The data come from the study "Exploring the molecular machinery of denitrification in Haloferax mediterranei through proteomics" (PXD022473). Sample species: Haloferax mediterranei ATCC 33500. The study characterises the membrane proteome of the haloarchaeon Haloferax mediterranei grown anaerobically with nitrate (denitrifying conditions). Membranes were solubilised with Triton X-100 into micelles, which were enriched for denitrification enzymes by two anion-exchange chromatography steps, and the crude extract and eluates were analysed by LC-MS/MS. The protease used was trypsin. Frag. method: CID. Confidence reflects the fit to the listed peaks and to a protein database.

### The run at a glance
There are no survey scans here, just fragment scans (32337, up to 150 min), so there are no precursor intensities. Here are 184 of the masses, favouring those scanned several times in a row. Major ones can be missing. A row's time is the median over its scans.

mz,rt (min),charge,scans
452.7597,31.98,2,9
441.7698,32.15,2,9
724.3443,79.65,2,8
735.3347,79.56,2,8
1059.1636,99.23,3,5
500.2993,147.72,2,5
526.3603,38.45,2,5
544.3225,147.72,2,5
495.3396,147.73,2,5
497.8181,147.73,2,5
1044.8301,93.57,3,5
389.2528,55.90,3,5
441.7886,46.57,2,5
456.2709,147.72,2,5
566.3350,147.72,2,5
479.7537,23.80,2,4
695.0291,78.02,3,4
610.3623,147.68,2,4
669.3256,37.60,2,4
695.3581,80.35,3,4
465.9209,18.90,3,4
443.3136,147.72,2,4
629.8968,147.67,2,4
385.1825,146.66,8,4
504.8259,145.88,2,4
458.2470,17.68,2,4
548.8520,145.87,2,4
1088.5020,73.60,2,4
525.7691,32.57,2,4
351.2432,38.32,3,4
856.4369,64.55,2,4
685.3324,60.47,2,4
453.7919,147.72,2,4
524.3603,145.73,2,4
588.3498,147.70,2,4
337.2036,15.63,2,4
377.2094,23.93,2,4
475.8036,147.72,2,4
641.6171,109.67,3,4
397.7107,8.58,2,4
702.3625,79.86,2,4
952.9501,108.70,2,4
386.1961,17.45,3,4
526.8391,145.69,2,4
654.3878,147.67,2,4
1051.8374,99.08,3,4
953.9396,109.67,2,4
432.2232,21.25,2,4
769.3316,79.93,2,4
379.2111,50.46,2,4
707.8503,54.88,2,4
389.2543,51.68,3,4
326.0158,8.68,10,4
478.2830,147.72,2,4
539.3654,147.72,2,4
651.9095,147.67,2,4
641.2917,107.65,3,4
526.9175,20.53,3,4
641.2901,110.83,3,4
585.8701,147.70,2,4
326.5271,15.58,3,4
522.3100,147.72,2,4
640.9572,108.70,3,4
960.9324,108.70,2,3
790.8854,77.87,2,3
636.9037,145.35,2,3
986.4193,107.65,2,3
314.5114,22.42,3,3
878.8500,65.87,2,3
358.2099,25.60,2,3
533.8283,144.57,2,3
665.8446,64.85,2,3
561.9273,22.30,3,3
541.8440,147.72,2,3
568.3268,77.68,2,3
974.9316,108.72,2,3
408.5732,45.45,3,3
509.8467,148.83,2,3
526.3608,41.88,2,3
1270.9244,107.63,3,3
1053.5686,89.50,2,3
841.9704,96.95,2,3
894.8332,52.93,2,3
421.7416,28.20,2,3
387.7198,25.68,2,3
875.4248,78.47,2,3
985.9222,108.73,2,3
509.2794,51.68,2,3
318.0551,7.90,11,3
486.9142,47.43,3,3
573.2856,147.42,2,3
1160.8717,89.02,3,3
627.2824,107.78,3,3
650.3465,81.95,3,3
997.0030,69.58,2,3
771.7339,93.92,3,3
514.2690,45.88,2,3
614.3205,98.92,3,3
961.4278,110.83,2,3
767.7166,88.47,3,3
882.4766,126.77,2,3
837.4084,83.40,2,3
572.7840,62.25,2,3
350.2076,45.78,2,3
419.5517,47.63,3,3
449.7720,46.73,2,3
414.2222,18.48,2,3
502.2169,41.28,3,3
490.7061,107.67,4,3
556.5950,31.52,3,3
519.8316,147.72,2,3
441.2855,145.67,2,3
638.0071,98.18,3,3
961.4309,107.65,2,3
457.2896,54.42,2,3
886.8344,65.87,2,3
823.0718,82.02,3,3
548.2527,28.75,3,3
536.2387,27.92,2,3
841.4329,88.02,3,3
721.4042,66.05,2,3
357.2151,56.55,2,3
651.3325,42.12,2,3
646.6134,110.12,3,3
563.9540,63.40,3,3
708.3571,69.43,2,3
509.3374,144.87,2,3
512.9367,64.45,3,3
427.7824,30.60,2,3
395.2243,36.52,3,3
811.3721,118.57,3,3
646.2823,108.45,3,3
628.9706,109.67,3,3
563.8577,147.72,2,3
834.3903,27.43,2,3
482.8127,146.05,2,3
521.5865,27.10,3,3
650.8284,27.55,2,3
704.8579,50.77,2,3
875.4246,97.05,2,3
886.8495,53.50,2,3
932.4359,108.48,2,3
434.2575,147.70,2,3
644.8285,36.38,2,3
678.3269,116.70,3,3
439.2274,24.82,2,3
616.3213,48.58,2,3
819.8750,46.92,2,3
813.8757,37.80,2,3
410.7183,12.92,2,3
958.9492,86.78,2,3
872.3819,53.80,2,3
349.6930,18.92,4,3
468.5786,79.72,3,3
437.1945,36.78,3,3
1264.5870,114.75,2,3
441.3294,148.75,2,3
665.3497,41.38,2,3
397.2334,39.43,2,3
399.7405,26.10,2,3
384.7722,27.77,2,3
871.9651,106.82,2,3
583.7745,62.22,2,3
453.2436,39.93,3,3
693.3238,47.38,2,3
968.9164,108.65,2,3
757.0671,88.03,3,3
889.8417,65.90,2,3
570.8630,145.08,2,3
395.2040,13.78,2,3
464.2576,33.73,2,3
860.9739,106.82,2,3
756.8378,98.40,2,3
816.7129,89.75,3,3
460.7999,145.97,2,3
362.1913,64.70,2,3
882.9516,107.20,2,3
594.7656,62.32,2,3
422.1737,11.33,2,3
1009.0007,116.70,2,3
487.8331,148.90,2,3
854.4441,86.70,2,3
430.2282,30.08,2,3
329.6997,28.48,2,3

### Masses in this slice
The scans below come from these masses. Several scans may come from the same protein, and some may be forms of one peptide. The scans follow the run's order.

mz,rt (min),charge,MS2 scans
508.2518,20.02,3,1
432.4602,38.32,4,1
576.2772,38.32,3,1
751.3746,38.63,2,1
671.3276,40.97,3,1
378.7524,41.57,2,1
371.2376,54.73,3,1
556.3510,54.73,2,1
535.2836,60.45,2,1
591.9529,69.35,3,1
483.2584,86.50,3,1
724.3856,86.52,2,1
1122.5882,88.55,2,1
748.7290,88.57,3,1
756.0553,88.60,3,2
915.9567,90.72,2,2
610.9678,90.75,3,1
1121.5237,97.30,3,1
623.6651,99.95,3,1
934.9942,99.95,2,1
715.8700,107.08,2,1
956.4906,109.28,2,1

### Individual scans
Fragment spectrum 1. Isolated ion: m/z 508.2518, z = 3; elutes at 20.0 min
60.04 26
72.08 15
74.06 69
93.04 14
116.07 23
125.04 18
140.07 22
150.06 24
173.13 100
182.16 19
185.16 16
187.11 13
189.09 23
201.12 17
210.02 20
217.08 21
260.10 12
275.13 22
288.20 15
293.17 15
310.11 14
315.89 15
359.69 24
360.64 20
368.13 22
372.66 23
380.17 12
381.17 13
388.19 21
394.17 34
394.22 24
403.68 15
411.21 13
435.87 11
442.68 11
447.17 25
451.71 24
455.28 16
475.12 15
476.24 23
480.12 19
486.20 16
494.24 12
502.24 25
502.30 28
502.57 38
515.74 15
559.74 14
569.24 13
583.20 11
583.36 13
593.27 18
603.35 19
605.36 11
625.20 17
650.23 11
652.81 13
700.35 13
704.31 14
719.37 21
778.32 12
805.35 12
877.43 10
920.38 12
Top candidate: TVHHGDGTDTDVLR 90%
Source protein: NAD-dependent epimerase/dehydratase family protein (kefC, I3R641)
Ion assignments: V immonium = 72.08, a1 = 74.06, a2 = 173.13, b2 = 201.12, y2 = 288.20, y5-H2O++ = 293.17, HGD internal = 310.11, y6++ = 359.69, HHGD internal = 447.17, precursor-H2O+++ = 502.24, y4 = 502.30, precursor-NH3+++ = 502.57, y10-H2O++ = 515.74, y11++ = 593.27, y5 = 603.35, y12-H2O++ = 652.81, y6-H2O = 700.35, b7 = 704.31, b8 = 805.35, b9 = 920.38

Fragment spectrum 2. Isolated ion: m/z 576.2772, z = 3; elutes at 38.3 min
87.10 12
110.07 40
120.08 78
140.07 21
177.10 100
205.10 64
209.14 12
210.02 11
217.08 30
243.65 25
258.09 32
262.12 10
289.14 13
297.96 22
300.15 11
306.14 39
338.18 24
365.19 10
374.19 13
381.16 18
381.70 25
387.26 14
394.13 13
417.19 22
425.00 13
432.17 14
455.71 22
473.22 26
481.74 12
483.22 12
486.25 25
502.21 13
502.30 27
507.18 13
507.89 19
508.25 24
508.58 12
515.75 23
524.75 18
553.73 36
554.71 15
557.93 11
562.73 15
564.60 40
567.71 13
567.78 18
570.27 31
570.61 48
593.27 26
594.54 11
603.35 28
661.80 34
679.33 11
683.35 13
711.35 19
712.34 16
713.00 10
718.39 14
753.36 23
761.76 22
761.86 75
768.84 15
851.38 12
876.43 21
Against scan 1, the neutral mass is about 204.08 Da heavier. Recurring here: that scan's y4, y5 and y11++.
Top candidate: GFTVHHGDGTDTDVLR 99%
Source protein: NAD-dependent epimerase/dehydratase family protein (kefC, I3R641)
Ion assignments: H immonium = 110.07, F immonium = 120.08, a2 = 177.10, b2 = 205.10, TD internal = 217.08, b3 = 306.14, TVH internal = 338.18, VHH internal = 374.19, b8-H2O++ = 417.19, y4 = 502.30, y10-H2O++ = 515.75, y10++ = 524.75, b11-H2O++ = 553.73, b11++ = 562.73, precursor-H2O+++ = 570.27, precursor-NH3+++ = 570.61, y11++ = 593.27, y5 = 603.35, y12++ = 661.80, b6 = 679.33, y13++ = 711.35, y14-NH3++ = 753.36, y14++ = 761.86, b8 = 851.38, y8 = 876.43

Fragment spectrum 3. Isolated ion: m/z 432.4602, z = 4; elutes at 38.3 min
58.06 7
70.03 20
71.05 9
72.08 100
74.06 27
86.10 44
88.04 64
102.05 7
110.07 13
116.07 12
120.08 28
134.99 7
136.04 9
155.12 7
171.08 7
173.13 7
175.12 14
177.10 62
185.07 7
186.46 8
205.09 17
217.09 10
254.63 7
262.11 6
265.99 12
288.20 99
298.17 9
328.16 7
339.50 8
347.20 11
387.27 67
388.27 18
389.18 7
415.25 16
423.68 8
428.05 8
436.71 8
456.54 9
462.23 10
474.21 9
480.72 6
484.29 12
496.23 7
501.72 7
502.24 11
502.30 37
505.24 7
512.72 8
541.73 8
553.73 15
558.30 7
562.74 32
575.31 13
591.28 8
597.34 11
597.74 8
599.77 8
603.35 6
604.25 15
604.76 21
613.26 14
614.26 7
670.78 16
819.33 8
The same neutral mass as scan 2, in a different charge state and at about the same time. The peaks in common include that scan's b2, b11++, y4 and y5.
Top candidate: GFTVHHGDGTDTDVLR 90%
Source protein: NAD-dependent epimerase/dehydratase family protein (kefC, I3R641)
Ion assignments: V immonium = 72.08, T immonium = 74.06, L/I immonium = 86.10, D immonium = 88.04, H immonium = 110.07, F immonium = 120.08, y1 = 175.12, a2 = 177.10, b2 = 205.09, y2 = 288.20, y3 = 387.27, y4-H2O = 484.29, b10-H2O++ = 496.23, y4 = 502.30, b11-H2O++ = 553.73, b11++ = 562.74, y5 = 603.35, b12-H2O++ = 604.25, b12++ = 613.26, b13++ = 670.78

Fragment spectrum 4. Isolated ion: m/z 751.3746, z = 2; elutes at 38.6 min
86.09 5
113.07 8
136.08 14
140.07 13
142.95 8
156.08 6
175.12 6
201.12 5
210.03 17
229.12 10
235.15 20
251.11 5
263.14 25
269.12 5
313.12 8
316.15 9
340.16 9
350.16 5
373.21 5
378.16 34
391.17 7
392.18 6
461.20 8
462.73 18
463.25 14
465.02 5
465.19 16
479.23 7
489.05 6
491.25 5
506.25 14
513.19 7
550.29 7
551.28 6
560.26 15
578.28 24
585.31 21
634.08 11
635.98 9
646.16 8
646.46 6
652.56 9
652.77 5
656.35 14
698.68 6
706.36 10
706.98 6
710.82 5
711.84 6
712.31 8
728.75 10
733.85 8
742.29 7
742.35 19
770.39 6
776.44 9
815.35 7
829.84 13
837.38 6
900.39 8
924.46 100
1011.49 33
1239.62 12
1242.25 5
Top candidate: YVDLSPGNAPQNAR 99%
Source protein: NAD-dependent epimerase/dehydratase family protein (kefC, I3R641)
Ion assignments: L/I immonium = 86.09, Y immonium = 136.08, y1 = 175.12, a2 = 235.15, b2 = 263.14, PGN internal = 269.12, DLS internal = 316.15, PQN internal = 340.16, b3 = 378.16, y9++ = 462.73, b4 = 491.25, y10++ = 506.25, a5 = 550.29, b5-H2O = 560.26, b5 = 578.28, y5 = 585.31, y6 = 656.35, y7 = 770.39, b9-NH3 = 900.39, y9 = 924.46, y10 = 1011.49, y12 = 1239.62

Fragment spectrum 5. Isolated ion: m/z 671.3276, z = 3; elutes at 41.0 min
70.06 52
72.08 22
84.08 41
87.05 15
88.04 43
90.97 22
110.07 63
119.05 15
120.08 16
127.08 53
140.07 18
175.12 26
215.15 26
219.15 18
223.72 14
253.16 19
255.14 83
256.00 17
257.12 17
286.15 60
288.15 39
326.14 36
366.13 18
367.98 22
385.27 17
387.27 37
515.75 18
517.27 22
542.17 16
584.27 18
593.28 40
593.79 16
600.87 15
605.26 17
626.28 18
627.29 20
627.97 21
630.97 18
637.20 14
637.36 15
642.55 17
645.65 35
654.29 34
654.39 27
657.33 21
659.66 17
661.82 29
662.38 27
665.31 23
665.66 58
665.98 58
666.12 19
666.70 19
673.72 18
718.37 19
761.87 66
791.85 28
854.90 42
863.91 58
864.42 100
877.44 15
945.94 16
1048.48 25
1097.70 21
Top candidate: NK[Carbamyl]GFTVHHGDGTDTDVLR 40%
Source protein: NAD-dependent epimerase/dehydratase family protein (kefC, I3R641), if the peptide is right
Ion assignments: V immonium = 72.08, a1 = 87.05, D immonium = 88.04, H immonium = 110.07, F immonium = 120.08, y1 = 175.12, b2 = 286.15, b3-NH3 = 326.14, y3 = 387.27, y10-H2O++ = 515.75, y11-H2O++ = 584.27, y11++ = 593.28, y12++ = 661.82, precursor-H2O+++ = 665.31, precursor-NH3+++ = 665.66, y6 = 718.37, y14++ = 761.87, y16-H2O++ = 854.90, y16++ = 863.91, y16++ isotope = 864.42, y10 = 1048.48

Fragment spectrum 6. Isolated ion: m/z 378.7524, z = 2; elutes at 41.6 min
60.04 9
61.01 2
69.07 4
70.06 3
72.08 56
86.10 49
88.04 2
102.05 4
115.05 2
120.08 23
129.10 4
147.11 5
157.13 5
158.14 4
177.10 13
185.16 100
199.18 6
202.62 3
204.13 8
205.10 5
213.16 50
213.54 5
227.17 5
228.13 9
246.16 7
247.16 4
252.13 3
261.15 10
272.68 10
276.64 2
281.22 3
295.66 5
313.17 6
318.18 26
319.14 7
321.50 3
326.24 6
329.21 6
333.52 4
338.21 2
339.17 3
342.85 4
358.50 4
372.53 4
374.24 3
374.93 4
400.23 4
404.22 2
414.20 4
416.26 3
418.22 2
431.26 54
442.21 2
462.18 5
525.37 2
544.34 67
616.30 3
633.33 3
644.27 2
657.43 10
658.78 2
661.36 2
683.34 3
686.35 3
Top candidate: VLIIGGGK 99%
Source protein: NAD-dependent epimerase/dehydratase family protein (kefC, I3R641)
Ion assignments: V immonium = 72.08, L/I immonium = 86.10, GG internal = 115.05, y1-H2O = 129.10, y1 = 147.11, a2 = 185.16, LI-CO internal = 199.18, y2 = 204.13, b2 = 213.16, LI internal = 227.17, IGG internal = 228.13, y3 = 261.15, y6++ = 272.68, y4 = 318.18, b3 = 326.24, y7++ = 329.21, y5 = 431.26, y6 = 544.34, y7 = 657.43

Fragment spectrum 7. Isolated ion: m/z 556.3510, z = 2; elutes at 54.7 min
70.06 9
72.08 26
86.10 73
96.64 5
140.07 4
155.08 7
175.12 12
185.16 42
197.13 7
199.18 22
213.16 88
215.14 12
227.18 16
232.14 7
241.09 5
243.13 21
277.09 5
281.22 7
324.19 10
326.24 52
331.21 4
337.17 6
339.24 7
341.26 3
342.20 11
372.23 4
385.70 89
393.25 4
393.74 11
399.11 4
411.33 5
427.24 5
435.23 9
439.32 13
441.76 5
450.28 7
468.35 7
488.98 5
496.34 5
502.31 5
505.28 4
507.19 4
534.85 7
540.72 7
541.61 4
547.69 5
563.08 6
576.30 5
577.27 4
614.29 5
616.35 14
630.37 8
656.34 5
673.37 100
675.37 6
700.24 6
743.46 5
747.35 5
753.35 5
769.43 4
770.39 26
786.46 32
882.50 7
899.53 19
Relative to scan 6, the neutral mass is about 355.20 Da heavier. The peaks in common include scan 6's b2 and b3. Moved by the same mass: scan 6's y1 to 502.31 (y4 here), y3 to 616.35 (y6 here), y4 to 673.37 (y7 here), y5 to 786.46 (y8 here), y6 to 899.53 (y9 here).
Top candidate: VLIIGGGK[Carbamyl]VGR 85%
Source protein: NAD-dependent epimerase/dehydratase family protein (kefC, I3R641)
Ion assignments: V immonium = 72.08, L/I immonium = 86.10, y1 = 175.12, a2 = 185.16, b2 = 213.16, LI internal = 227.18, y2 = 232.14, b3 = 326.24, y3 = 331.21, y8++ = 393.74, y9-NH3++ = 441.76, y9++ = 450.28, b5 = 496.34, y4 = 502.31, y6 = 616.35, y7-NH3 = 656.34, y7 = 673.37, y8-NH3 = 769.43, y8 = 786.46, y9-NH3 = 882.50, y9 = 899.53

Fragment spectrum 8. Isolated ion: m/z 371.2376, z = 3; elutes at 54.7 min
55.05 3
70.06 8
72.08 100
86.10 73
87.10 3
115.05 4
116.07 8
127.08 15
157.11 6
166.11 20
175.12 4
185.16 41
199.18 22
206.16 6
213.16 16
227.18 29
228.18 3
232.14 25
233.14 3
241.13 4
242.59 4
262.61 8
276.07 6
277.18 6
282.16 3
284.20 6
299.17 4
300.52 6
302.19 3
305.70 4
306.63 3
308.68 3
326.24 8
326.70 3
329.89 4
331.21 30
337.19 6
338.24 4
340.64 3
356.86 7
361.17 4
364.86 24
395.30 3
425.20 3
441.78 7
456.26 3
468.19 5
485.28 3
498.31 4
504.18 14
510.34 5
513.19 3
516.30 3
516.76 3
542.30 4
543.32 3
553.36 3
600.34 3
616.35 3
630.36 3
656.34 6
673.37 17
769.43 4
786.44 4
The same neutral mass as scan 7, at another charge and at about the same time. The peaks in common include that scan's b2, b3, y1, y2, y3, y6 and y7.
Top candidate: VLIIGGGK[Carbamyl]VGR 90%
Source protein: NAD-dependent epimerase/dehydratase family protein (kefC, I3R641)
Ion assignments: V immonium = 72.08, L/I immonium = 86.10, GG internal = 115.05, y1-H2O = 157.11, y3++ = 166.11, y1 = 175.12, a2 = 185.16, LI-CO internal = 199.18, b2 = 213.16, LI internal = 227.18, LI internal isotope = 228.18, y2 = 232.14, y9+++ = 300.52, y6++ = 308.68, b3 = 326.24, y3 = 331.21, y7++ = 337.19, y4-NH3 = 485.28, y10-NH3++ = 498.31, y5-NH3 = 542.30, b6 = 553.36, y6 = 616.35, y7-NH3 = 656.34, y7 = 673.37, y8-NH3 = 769.43

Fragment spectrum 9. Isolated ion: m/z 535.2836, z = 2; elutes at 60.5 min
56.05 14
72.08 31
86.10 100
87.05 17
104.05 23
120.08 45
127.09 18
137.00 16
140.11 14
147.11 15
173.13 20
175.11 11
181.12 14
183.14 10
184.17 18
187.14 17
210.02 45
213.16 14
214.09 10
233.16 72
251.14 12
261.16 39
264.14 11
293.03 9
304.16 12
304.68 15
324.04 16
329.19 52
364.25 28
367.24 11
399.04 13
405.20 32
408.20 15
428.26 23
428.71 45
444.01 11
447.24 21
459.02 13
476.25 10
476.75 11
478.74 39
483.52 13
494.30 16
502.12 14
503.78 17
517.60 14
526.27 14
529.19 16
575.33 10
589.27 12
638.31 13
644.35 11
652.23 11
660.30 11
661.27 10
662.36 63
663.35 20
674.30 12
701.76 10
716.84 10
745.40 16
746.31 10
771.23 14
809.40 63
Top candidate: LFM[Oxidation]SFVGPR 90%
Source protein: NAD-dependent epimerase/dehydratase family protein (kefC, I3R641)
Ion assignments: V immonium = 72.08, L/I immonium = 86.10, M immonium = 104.05, F immonium = 120.08, a2 = 233.16, b2 = 261.16, y3 = 329.19, y7++ = 405.20, b3 = 408.20, y4 = 428.26, y8++ = 478.74, precursor-H2O++ = 526.27, y5 = 575.33, y6-H2O = 644.35, y6 = 662.36, y7-CH4SO = 745.40, y7 = 809.40

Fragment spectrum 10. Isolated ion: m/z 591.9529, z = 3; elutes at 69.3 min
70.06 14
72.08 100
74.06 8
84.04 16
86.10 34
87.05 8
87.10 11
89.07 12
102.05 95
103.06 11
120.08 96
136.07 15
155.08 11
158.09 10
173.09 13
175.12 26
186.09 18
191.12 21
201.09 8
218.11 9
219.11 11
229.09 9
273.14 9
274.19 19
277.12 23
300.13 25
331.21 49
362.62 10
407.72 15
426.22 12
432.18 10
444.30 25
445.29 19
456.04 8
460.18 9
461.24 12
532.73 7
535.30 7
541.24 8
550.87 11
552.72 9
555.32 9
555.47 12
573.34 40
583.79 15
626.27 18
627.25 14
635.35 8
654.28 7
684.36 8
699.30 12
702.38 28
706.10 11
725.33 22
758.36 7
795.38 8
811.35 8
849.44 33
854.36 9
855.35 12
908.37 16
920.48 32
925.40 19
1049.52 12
Top candidate: ANNPDNVEAFEELGVR 99%
Source protein: NAD-dependent epimerase/dehydratase family protein (kefC, I3R641)
Ion assignments: P immonium = 70.06, V immonium = 72.08, E-H2O immonium = 84.04, L/I immonium = 86.10, E immonium = 102.05, F immonium = 120.08, a2 = 158.09, EA-CO internal = 173.09, y1 = 175.12, b2 = 186.09, EA internal = 201.09, NN internal = 229.09, y2 = 274.19, FE internal = 277.12, b3 = 300.13, y3 = 331.21, y4 = 444.30, y5-H2O = 555.32, y5 = 573.34, y6-H2O = 684.36, y6 = 702.38, b7 = 725.33, y7 = 849.44, b8 = 854.36, b9-NH3 = 908.37, y8 = 920.48, b9 = 925.40, y9 = 1049.52

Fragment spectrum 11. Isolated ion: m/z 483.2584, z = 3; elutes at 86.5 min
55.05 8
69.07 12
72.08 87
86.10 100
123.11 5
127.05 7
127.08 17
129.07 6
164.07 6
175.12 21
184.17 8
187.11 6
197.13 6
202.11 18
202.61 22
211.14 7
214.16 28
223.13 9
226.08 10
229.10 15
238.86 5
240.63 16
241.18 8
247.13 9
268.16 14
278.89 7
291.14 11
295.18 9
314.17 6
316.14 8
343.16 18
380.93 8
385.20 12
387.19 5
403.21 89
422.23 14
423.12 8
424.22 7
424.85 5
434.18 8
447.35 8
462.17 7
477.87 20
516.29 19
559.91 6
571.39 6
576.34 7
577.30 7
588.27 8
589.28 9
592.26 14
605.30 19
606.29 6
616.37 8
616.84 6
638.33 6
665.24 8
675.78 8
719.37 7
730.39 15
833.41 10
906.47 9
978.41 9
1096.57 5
Top candidate: QIAEYLDVIPMR 99%
Source protein: NAD-dependent epimerase/dehydratase family protein (kefC, I3R641)
Ion assignments: V immonium = 72.08, L/I immonium = 86.10, y1 = 175.12, y3++ = 202.11, IP internal = 211.14, a2 = 214.16, b3-H2O = 295.18, IAE internal = 314.17, y3 = 403.21, b4-H2O = 424.22, y4 = 516.29, a5 = 577.30, b5-NH3 = 588.27, b5 = 605.30, y6 = 730.39, b7 = 833.41

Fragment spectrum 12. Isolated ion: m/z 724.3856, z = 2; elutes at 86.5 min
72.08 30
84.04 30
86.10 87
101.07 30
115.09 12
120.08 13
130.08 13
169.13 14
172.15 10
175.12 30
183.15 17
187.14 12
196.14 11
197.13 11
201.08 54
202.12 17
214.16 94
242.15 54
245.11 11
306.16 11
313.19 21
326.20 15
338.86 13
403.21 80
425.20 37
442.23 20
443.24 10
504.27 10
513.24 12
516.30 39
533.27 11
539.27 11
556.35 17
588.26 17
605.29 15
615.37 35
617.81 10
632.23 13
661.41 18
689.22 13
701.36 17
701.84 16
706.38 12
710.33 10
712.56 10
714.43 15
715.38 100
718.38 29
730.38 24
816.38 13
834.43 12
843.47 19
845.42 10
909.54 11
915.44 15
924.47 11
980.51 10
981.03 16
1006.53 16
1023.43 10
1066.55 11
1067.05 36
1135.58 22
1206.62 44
The same neutral mass as scan 11, at another charge and at about the same time. The peaks in common include that scan's b5, y1, y3, y4 and y6.
Top candidate: QIAEYLDVIPMR 99%
Source protein: NAD-dependent epimerase/dehydratase family protein (kefC, I3R641)
Ion assignments: V immonium = 72.08, L/I immonium = 86.10, a1 = 101.07, y1 = 175.12, a2 = 214.16, b2 = 242.15, y2 = 306.16, b3 = 313.19, y3 = 403.21, b4-NH3 = 425.20, b4 = 442.23, y4 = 516.30, b5-NH3 = 588.26, b5 = 605.29, y5 = 615.37, b6-NH3 = 701.36, precursor-H2O++ = 715.38, b6 = 718.38, y6 = 730.38, b7-NH3 = 816.38, y7 = 843.47, b8-NH3 = 915.44, y8 = 1006.53, y9 = 1135.58, y10 = 1206.62

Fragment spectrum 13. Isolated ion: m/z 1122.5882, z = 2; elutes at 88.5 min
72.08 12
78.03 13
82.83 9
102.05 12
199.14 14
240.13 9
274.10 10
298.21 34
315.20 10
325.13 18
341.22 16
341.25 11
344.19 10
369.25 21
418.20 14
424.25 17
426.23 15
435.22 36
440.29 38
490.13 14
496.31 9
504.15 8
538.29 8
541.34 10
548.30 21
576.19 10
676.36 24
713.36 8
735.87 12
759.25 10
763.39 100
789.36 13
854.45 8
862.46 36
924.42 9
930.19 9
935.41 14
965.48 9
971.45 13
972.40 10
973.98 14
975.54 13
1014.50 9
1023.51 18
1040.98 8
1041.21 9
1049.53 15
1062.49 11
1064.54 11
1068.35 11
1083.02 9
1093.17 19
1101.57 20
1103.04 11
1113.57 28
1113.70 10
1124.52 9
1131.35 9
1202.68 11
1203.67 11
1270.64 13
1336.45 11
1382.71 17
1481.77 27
Top candidate: VVVAATGDDDVNLLVSQLSNSK 99%
Source protein: NAD-dependent epimerase/dehydratase family protein (kefC, I3R641)
Ion assignments: V immonium = 72.08, b2 = 199.14, b3 = 298.21, NLL internal = 341.22, a4 = 341.25, b4 = 369.25, y4-NH3 = 418.20, y4 = 435.22, b5 = 440.29, b6 = 541.34, y5 = 548.30, y6 = 676.36, y7 = 763.39, y8 = 862.46, y19-NH3++ = 965.48, y19++ = 973.98, y9 = 975.54, y20-H2O++ = 1014.50, y20++ = 1023.51, y21-NH3++ = 1064.54, precursor-H2O++ = 1113.57, y11 = 1202.68, b14 = 1382.71, b15 = 1481.77

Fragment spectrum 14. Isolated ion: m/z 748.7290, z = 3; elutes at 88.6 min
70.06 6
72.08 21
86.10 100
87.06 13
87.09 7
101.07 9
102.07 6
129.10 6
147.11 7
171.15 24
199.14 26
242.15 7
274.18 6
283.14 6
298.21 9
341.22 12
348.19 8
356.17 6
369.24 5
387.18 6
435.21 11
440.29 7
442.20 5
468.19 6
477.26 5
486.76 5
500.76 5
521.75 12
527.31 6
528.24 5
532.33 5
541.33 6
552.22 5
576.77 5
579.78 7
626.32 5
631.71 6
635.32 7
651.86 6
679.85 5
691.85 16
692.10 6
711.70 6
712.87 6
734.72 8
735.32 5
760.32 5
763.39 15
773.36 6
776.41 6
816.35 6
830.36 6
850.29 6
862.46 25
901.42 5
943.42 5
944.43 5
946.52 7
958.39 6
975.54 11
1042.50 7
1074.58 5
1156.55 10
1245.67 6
Same neutral mass as scan 13, at another charge and at about the same time. The peaks in common include that scan's b3, b4, b5, b6, y4, y7, y8 and y9.
Top candidate: VVVAATGDDDVNLLVSQLSNSK 99%
Source protein: NAD-dependent epimerase/dehydratase family protein (kefC, I3R641)
Ion assignments: V immonium = 72.08, L/I immonium = 86.10, N immonium = 87.06, Q immonium = 101.07, y1-H2O = 129.10, y1 = 147.11, a2 = 171.15, b2 = 199.14, QL internal = 242.15, b3 = 298.21, y3 = 348.19, b4 = 369.24, y4 = 435.21, b5 = 440.29, b6 = 541.33, y7 = 763.39, y8 = 862.46, b10 = 943.42, b10 isotope = 944.43, y9 = 975.54, b11 = 1042.50, b12 = 1156.55

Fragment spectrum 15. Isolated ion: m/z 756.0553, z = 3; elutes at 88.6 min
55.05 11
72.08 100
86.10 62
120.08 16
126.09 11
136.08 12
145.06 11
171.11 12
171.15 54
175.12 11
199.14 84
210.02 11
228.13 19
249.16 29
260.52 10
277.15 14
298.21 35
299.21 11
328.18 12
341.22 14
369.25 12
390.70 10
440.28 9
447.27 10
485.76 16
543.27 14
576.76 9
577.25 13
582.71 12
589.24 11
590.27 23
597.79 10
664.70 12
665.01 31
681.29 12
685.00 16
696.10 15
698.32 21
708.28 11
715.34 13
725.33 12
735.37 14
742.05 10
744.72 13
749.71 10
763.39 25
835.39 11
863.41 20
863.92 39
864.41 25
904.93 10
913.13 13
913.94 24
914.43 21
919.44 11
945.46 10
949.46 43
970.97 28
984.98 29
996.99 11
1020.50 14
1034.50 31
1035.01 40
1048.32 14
Top candidate: no confident match

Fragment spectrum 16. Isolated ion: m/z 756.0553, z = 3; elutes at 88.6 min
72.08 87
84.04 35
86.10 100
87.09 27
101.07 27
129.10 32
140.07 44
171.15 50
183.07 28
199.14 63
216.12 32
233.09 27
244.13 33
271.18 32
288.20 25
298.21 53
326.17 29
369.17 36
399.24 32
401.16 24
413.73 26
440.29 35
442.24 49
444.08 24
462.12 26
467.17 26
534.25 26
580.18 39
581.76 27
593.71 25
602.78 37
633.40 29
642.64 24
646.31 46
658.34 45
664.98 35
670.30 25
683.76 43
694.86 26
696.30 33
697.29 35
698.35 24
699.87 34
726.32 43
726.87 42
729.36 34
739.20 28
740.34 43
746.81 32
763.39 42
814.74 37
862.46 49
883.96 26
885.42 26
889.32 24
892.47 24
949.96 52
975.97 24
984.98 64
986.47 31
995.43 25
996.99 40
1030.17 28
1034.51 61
Top candidate: VVVAATGDDDVNLLVSQLSNSK plus a sodium ion in place of a proton (+21.982 Da), site not determined 40%
Source protein: NAD-dependent epimerase/dehydratase family protein (kefC, I3R641), if the peptide is right
Ion assignments: V immonium = 72.08, Q-NH3 immonium = 84.04, L/I immonium = 86.10, Q immonium = 101.07, y1-H2O = 129.10, a2 = 171.15, b2 = 199.14, AAT internal = 244.13, b3 = 298.21, b5 = 440.29, y13-H2O++ = 699.87, y7 = 763.39, y8 = 862.46, y19-H2O++ = 975.97, y19++ = 984.98, y20++ = 1034.51

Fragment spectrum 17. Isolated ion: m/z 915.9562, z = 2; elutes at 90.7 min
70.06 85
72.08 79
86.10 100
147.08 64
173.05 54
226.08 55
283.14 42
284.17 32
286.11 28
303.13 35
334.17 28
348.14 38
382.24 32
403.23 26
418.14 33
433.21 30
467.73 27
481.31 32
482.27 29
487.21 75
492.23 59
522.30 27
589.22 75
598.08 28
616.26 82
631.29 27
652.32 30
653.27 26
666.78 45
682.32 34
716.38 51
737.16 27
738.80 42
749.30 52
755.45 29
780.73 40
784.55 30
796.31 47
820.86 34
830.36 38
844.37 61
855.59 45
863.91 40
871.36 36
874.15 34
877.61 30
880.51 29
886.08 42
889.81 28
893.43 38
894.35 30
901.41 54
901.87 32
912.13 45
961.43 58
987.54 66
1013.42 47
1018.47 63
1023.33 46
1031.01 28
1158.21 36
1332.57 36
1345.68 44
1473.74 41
Top candidate: SGDVQEVEVTAEELIGR 90%
Source protein: NAD-dependent epimerase/dehydratase family protein (kefC, I3R641)
Ion assignments: V immonium = 72.08, L/I immonium = 86.10, b5 = 487.21, b6 = 616.26, y6 = 716.38, b8 = 844.37, y16-NH3++ = 863.91, y9 = 987.54

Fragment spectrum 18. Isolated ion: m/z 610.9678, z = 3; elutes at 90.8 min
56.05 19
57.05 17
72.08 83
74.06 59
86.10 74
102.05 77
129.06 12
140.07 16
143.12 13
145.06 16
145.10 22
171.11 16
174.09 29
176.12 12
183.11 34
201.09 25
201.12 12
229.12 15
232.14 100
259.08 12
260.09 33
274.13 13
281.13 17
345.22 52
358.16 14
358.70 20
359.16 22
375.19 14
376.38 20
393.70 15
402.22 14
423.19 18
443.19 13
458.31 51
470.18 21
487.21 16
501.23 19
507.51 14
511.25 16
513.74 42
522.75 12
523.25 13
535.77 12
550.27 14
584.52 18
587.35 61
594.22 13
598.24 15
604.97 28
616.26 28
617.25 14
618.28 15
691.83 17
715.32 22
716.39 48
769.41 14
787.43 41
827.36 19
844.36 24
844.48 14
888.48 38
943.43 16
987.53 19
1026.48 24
Same neutral mass as scan 17, at another charge and at about the same time. Recurring here: that scan's b5, b6, b8, y6 and y9.
Top candidate: SGDVQEVEVTAEELIGR 90%
Source protein: NAD-dependent epimerase/dehydratase family protein (kefC, I3R641)
Ion assignments: V immonium = 72.08, T immonium = 74.06, L/I immonium = 86.10, E immonium = 102.05, IG-CO internal = 143.12, b2 = 145.06, IG internal = 171.11, AE internal = 201.09, EV internal = 229.12, y2 = 232.14, b3 = 260.09, y3 = 345.22, EVE internal = 358.16, y6++ = 358.70, b4 = 359.16, y4 = 458.31, b5-NH3 = 470.18, b5 = 487.21, y5 = 587.35, b6-H2O = 598.24, precursor-H2O+++ = 604.97, b6 = 616.26, b7 = 715.32, y6 = 716.39, y7-H2O = 769.41, y7 = 787.43, b8-NH3 = 827.36, b8 = 844.36, y8 = 888.48, b9 = 943.43, y9 = 987.53, b10-H2O = 1026.48

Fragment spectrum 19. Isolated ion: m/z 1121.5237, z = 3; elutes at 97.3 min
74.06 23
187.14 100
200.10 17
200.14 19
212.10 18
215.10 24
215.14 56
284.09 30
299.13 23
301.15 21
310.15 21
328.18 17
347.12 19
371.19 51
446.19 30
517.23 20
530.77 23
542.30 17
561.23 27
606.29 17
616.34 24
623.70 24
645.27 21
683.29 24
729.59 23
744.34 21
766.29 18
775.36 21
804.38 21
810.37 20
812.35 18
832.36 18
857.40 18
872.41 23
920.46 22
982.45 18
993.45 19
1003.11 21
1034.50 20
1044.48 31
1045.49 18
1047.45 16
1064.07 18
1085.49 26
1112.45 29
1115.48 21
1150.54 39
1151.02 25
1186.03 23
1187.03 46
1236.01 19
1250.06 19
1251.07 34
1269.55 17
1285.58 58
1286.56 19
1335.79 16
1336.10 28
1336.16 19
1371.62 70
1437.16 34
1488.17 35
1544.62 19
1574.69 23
Top candidate: TISSTMATAQAMDNYIERPTMSNWMGEIGR 90%
Source protein: NAD-dependent epimerase/dehydratase family protein (kefC, I3R641)
Ion assignments: a1 = 74.06, a2 = 187.14, b2 = 215.14, TAQ internal = 301.15, b4-H2O = 371.19, b8-H2O = 775.36, b11-H2O = 1045.49, y20++ = 1186.03, y21++ = 1250.06, y22++ = 1285.58, y23++ = 1336.10, y24++ = 1371.62, y25++ = 1437.16, y28++ = 1574.69

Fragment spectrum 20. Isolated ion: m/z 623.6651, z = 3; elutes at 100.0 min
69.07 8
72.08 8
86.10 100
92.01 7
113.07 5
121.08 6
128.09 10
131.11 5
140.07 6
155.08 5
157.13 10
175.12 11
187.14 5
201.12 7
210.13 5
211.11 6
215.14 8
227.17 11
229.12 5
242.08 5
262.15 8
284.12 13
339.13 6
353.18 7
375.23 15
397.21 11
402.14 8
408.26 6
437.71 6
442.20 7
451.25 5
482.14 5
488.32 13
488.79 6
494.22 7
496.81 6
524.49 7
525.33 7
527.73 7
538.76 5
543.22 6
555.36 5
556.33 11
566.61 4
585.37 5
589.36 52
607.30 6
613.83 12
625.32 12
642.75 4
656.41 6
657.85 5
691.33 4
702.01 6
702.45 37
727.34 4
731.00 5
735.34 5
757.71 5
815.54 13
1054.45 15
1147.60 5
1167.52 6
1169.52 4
Top candidate: EVGPELPDGC[Carbamidomethyl]LITLISR 99%
Source protein: NAD-dependent epimerase/dehydratase family protein (kefC, I3R641)
Ion assignments: V immonium = 72.08, L/I immonium = 86.10, y1 = 175.12, IT-CO internal = 187.14, a2 = 201.12, b2-H2O = 211.11, IT internal = 215.14, b2 = 229.12, y2 = 262.15, GPE internal = 284.12, y3 = 375.23, y7++ = 408.26, y4 = 488.32, b5-H2O = 494.22, PDGC[Carbamidomethyl]L internal = 543.22, y5 = 589.36, b6-H2O = 607.30, y11-H2O++ = 613.83, b6 = 625.32, y6 = 702.45, y7 = 815.54, b10 = 1054.45, y10 = 1147.60, b11 = 1167.52

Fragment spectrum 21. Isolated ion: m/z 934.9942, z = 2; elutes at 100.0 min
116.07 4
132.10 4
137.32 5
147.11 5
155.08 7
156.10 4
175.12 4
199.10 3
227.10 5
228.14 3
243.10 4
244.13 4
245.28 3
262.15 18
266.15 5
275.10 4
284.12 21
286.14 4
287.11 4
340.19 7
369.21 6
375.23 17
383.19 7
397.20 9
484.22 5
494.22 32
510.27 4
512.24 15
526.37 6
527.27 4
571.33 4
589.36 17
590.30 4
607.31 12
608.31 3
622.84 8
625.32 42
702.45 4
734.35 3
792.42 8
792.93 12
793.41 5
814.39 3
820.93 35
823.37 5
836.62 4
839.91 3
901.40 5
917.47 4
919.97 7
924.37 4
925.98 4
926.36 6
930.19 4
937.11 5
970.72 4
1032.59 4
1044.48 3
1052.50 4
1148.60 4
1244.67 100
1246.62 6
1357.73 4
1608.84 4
The same neutral mass as scan 20, at another charge and at about the same time. Recurring here: that scan's b6, y1, y2, y3, y5 and y6.
Top candidate: EVGPELPDGC[Carbamidomethyl]LITLISR 99%
Source protein: NAD-dependent epimerase/dehydratase family protein (kefC, I3R641)
Ion assignments: GP internal = 155.08, y1 = 175.12, PE-CO internal = 199.10, PE internal = 227.10, y2 = 262.15, GPE internal = 284.12, b3 = 286.14, PEL internal = 340.19, y3 = 375.23, b4 = 383.19, GPEL internal = 397.20, b5-H2O = 494.22, b5 = 512.24, y5 = 589.36, b6-H2O = 607.31, y11++ = 622.84, b6 = 625.32, y6 = 702.45, y14++ = 792.42, y14++ isotope = 792.93, y15++ = 820.93, precursor-H2O++ = 925.98, y9 = 1032.59, y11 = 1244.67, y12 = 1357.73

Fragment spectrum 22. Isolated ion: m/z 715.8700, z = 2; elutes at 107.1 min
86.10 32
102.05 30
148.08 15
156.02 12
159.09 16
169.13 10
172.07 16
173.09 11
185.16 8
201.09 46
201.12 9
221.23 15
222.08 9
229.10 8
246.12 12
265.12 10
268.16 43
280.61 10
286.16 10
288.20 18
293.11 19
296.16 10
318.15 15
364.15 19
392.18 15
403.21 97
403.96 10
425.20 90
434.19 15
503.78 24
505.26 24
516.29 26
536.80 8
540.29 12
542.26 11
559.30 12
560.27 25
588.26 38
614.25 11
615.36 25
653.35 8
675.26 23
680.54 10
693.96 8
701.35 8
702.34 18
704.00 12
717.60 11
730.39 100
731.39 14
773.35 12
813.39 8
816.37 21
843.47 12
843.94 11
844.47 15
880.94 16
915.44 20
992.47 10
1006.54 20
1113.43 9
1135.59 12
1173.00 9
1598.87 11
Relative to scan 11, this peptide measures about 17.03 Da lighter. Shared peaks include scan 11's y3, y4 and y6. Shifted by that mass: that scan's b5 to 588.26, b7 to 816.37.
Top candidate: [Gln->pyro-Glu]-QIAEYLDVIPMR 99%
Source protein: NAD-dependent epimerase/dehydratase family protein (kefC, I3R641)
Ion assignments: L/I immonium = 86.10, E immonium = 102.05, AE-CO internal = 173.09, AE internal = 201.09, PM internal = 229.10, a3 = 268.16, b3 = 296.16, AEY internal = 364.15, YLD internal = 392.18, y3 = 403.21, b4 = 425.20, y8++ = 503.78, y4 = 516.29, y9-H2O++ = 559.30, a5 = 560.27, b5 = 588.26, y5 = 615.36, b6 = 701.35, y6 = 730.39, b7 = 816.37, y7 = 843.47, b8 = 915.44, y8 = 1006.54, y9 = 1135.59

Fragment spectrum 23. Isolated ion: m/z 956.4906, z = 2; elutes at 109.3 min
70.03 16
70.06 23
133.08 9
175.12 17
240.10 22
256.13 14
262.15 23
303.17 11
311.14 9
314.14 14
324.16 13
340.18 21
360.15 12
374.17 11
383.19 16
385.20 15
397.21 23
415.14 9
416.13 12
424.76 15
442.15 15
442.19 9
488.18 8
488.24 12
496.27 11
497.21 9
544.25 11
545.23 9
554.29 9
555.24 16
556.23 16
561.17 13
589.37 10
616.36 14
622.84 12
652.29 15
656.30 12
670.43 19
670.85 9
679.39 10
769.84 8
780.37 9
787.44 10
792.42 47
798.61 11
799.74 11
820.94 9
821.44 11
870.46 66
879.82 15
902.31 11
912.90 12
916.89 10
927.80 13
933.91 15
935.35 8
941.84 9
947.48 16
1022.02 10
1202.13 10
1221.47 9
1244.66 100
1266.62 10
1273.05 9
Against scan 21, this peptide measures about 42.99 Da heavier. Recurring here: scan 21's y1, y2, y5, y11, y11++, y14++ and y15++. Moved by the same mass: that scan's b5 to 555.24.
Top candidate: [Carbamyl]-EVGPELPDGC[Carbamidomethyl]LITLISR 85%
Source protein: NAD-dependent epimerase/dehydratase family protein (kefC, I3R641)
Ion assignments: P immonium = 70.06, y1 = 175.12, y2 = 262.15, b3-H2O = 311.14, VGPE internal = 383.19, GPEL internal = 397.21, b5 = 555.24, y5 = 589.37, y11++ = 622.84, PDGC[Carbamidomethyl]LI internal = 656.30, y12++ = 679.39, y14++ = 792.42, y15++ = 820.94, y15++ isotope = 821.44, y16++ = 870.46, precursor-H2O++ = 947.48, y11 = 1244.66

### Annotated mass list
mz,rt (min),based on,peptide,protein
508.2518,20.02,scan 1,TVHHGDGTDTDVLR,kefC
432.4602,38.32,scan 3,GFTVHHGDGTDTDVLR,kefC
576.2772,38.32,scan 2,GFTVHHGDGTDTDVLR,kefC
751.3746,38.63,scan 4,YVDLSPGNAPQNAR,kefC
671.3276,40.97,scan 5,NK[Carbamyl]GFTVHHGDGTDTDVLR (only a guess),"kefC, if the peptide is right"
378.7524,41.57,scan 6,VLIIGGGK,kefC
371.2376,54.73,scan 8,VLIIGGGK[Carbamyl]VGR,kefC
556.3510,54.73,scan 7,VLIIGGGK[Carbamyl]VGR,kefC
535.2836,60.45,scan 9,LFM[Oxidation]SFVGPR,kefC
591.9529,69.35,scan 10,ANNPDNVEAFEELGVR,kefC
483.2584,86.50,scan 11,QIAEYLDVIPMR,kefC
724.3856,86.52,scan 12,QIAEYLDVIPMR,kefC
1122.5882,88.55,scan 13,VVVAATGDDDVNLLVSQLSNSK,kefC
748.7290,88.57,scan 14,VVVAATGDDDVNLLVSQLSNSK,kefC
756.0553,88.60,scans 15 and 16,VVVAATGDDDVNLLVSQLSNSK with a sodium ion in place of a proton (+21.982 Da) (unlocalised) (only a guess),"kefC, if the peptide is right"
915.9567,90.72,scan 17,SGDVQEVEVTAEELIGR,kefC
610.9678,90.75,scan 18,SGDVQEVEVTAEELIGR,kefC
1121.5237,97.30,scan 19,TISSTMATAQAMDNYIERPTMSNWMGEIGR,kefC
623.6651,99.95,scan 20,EVGPELPDGC[Carbamidomethyl]LITLISR,kefC
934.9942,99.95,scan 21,EVGPELPDGC[Carbamidomethyl]LITLISR,kefC
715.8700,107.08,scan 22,[Gln->pyro-Glu]-QIAEYLDVIPMR,kefC
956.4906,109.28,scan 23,[Carbamyl]-EVGPELPDGC[Carbamidomethyl]LITLISR,kefC

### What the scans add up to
- Scans 1, 2, 3, 4, 6, 7, 8, 9, 10, 11, 12, 13, 14, 17, 18, 19, 20, 21, 22 and 23: 12 peptides of NAD-dependent epimerase/dehydratase family protein (kefC, I3R641). These scans cover residues 215-228, 338-346, 408-430, 460-475, 484-505, 515-577 and 581-597 of its 635 residues. Scans 5 and 16 may belong here too.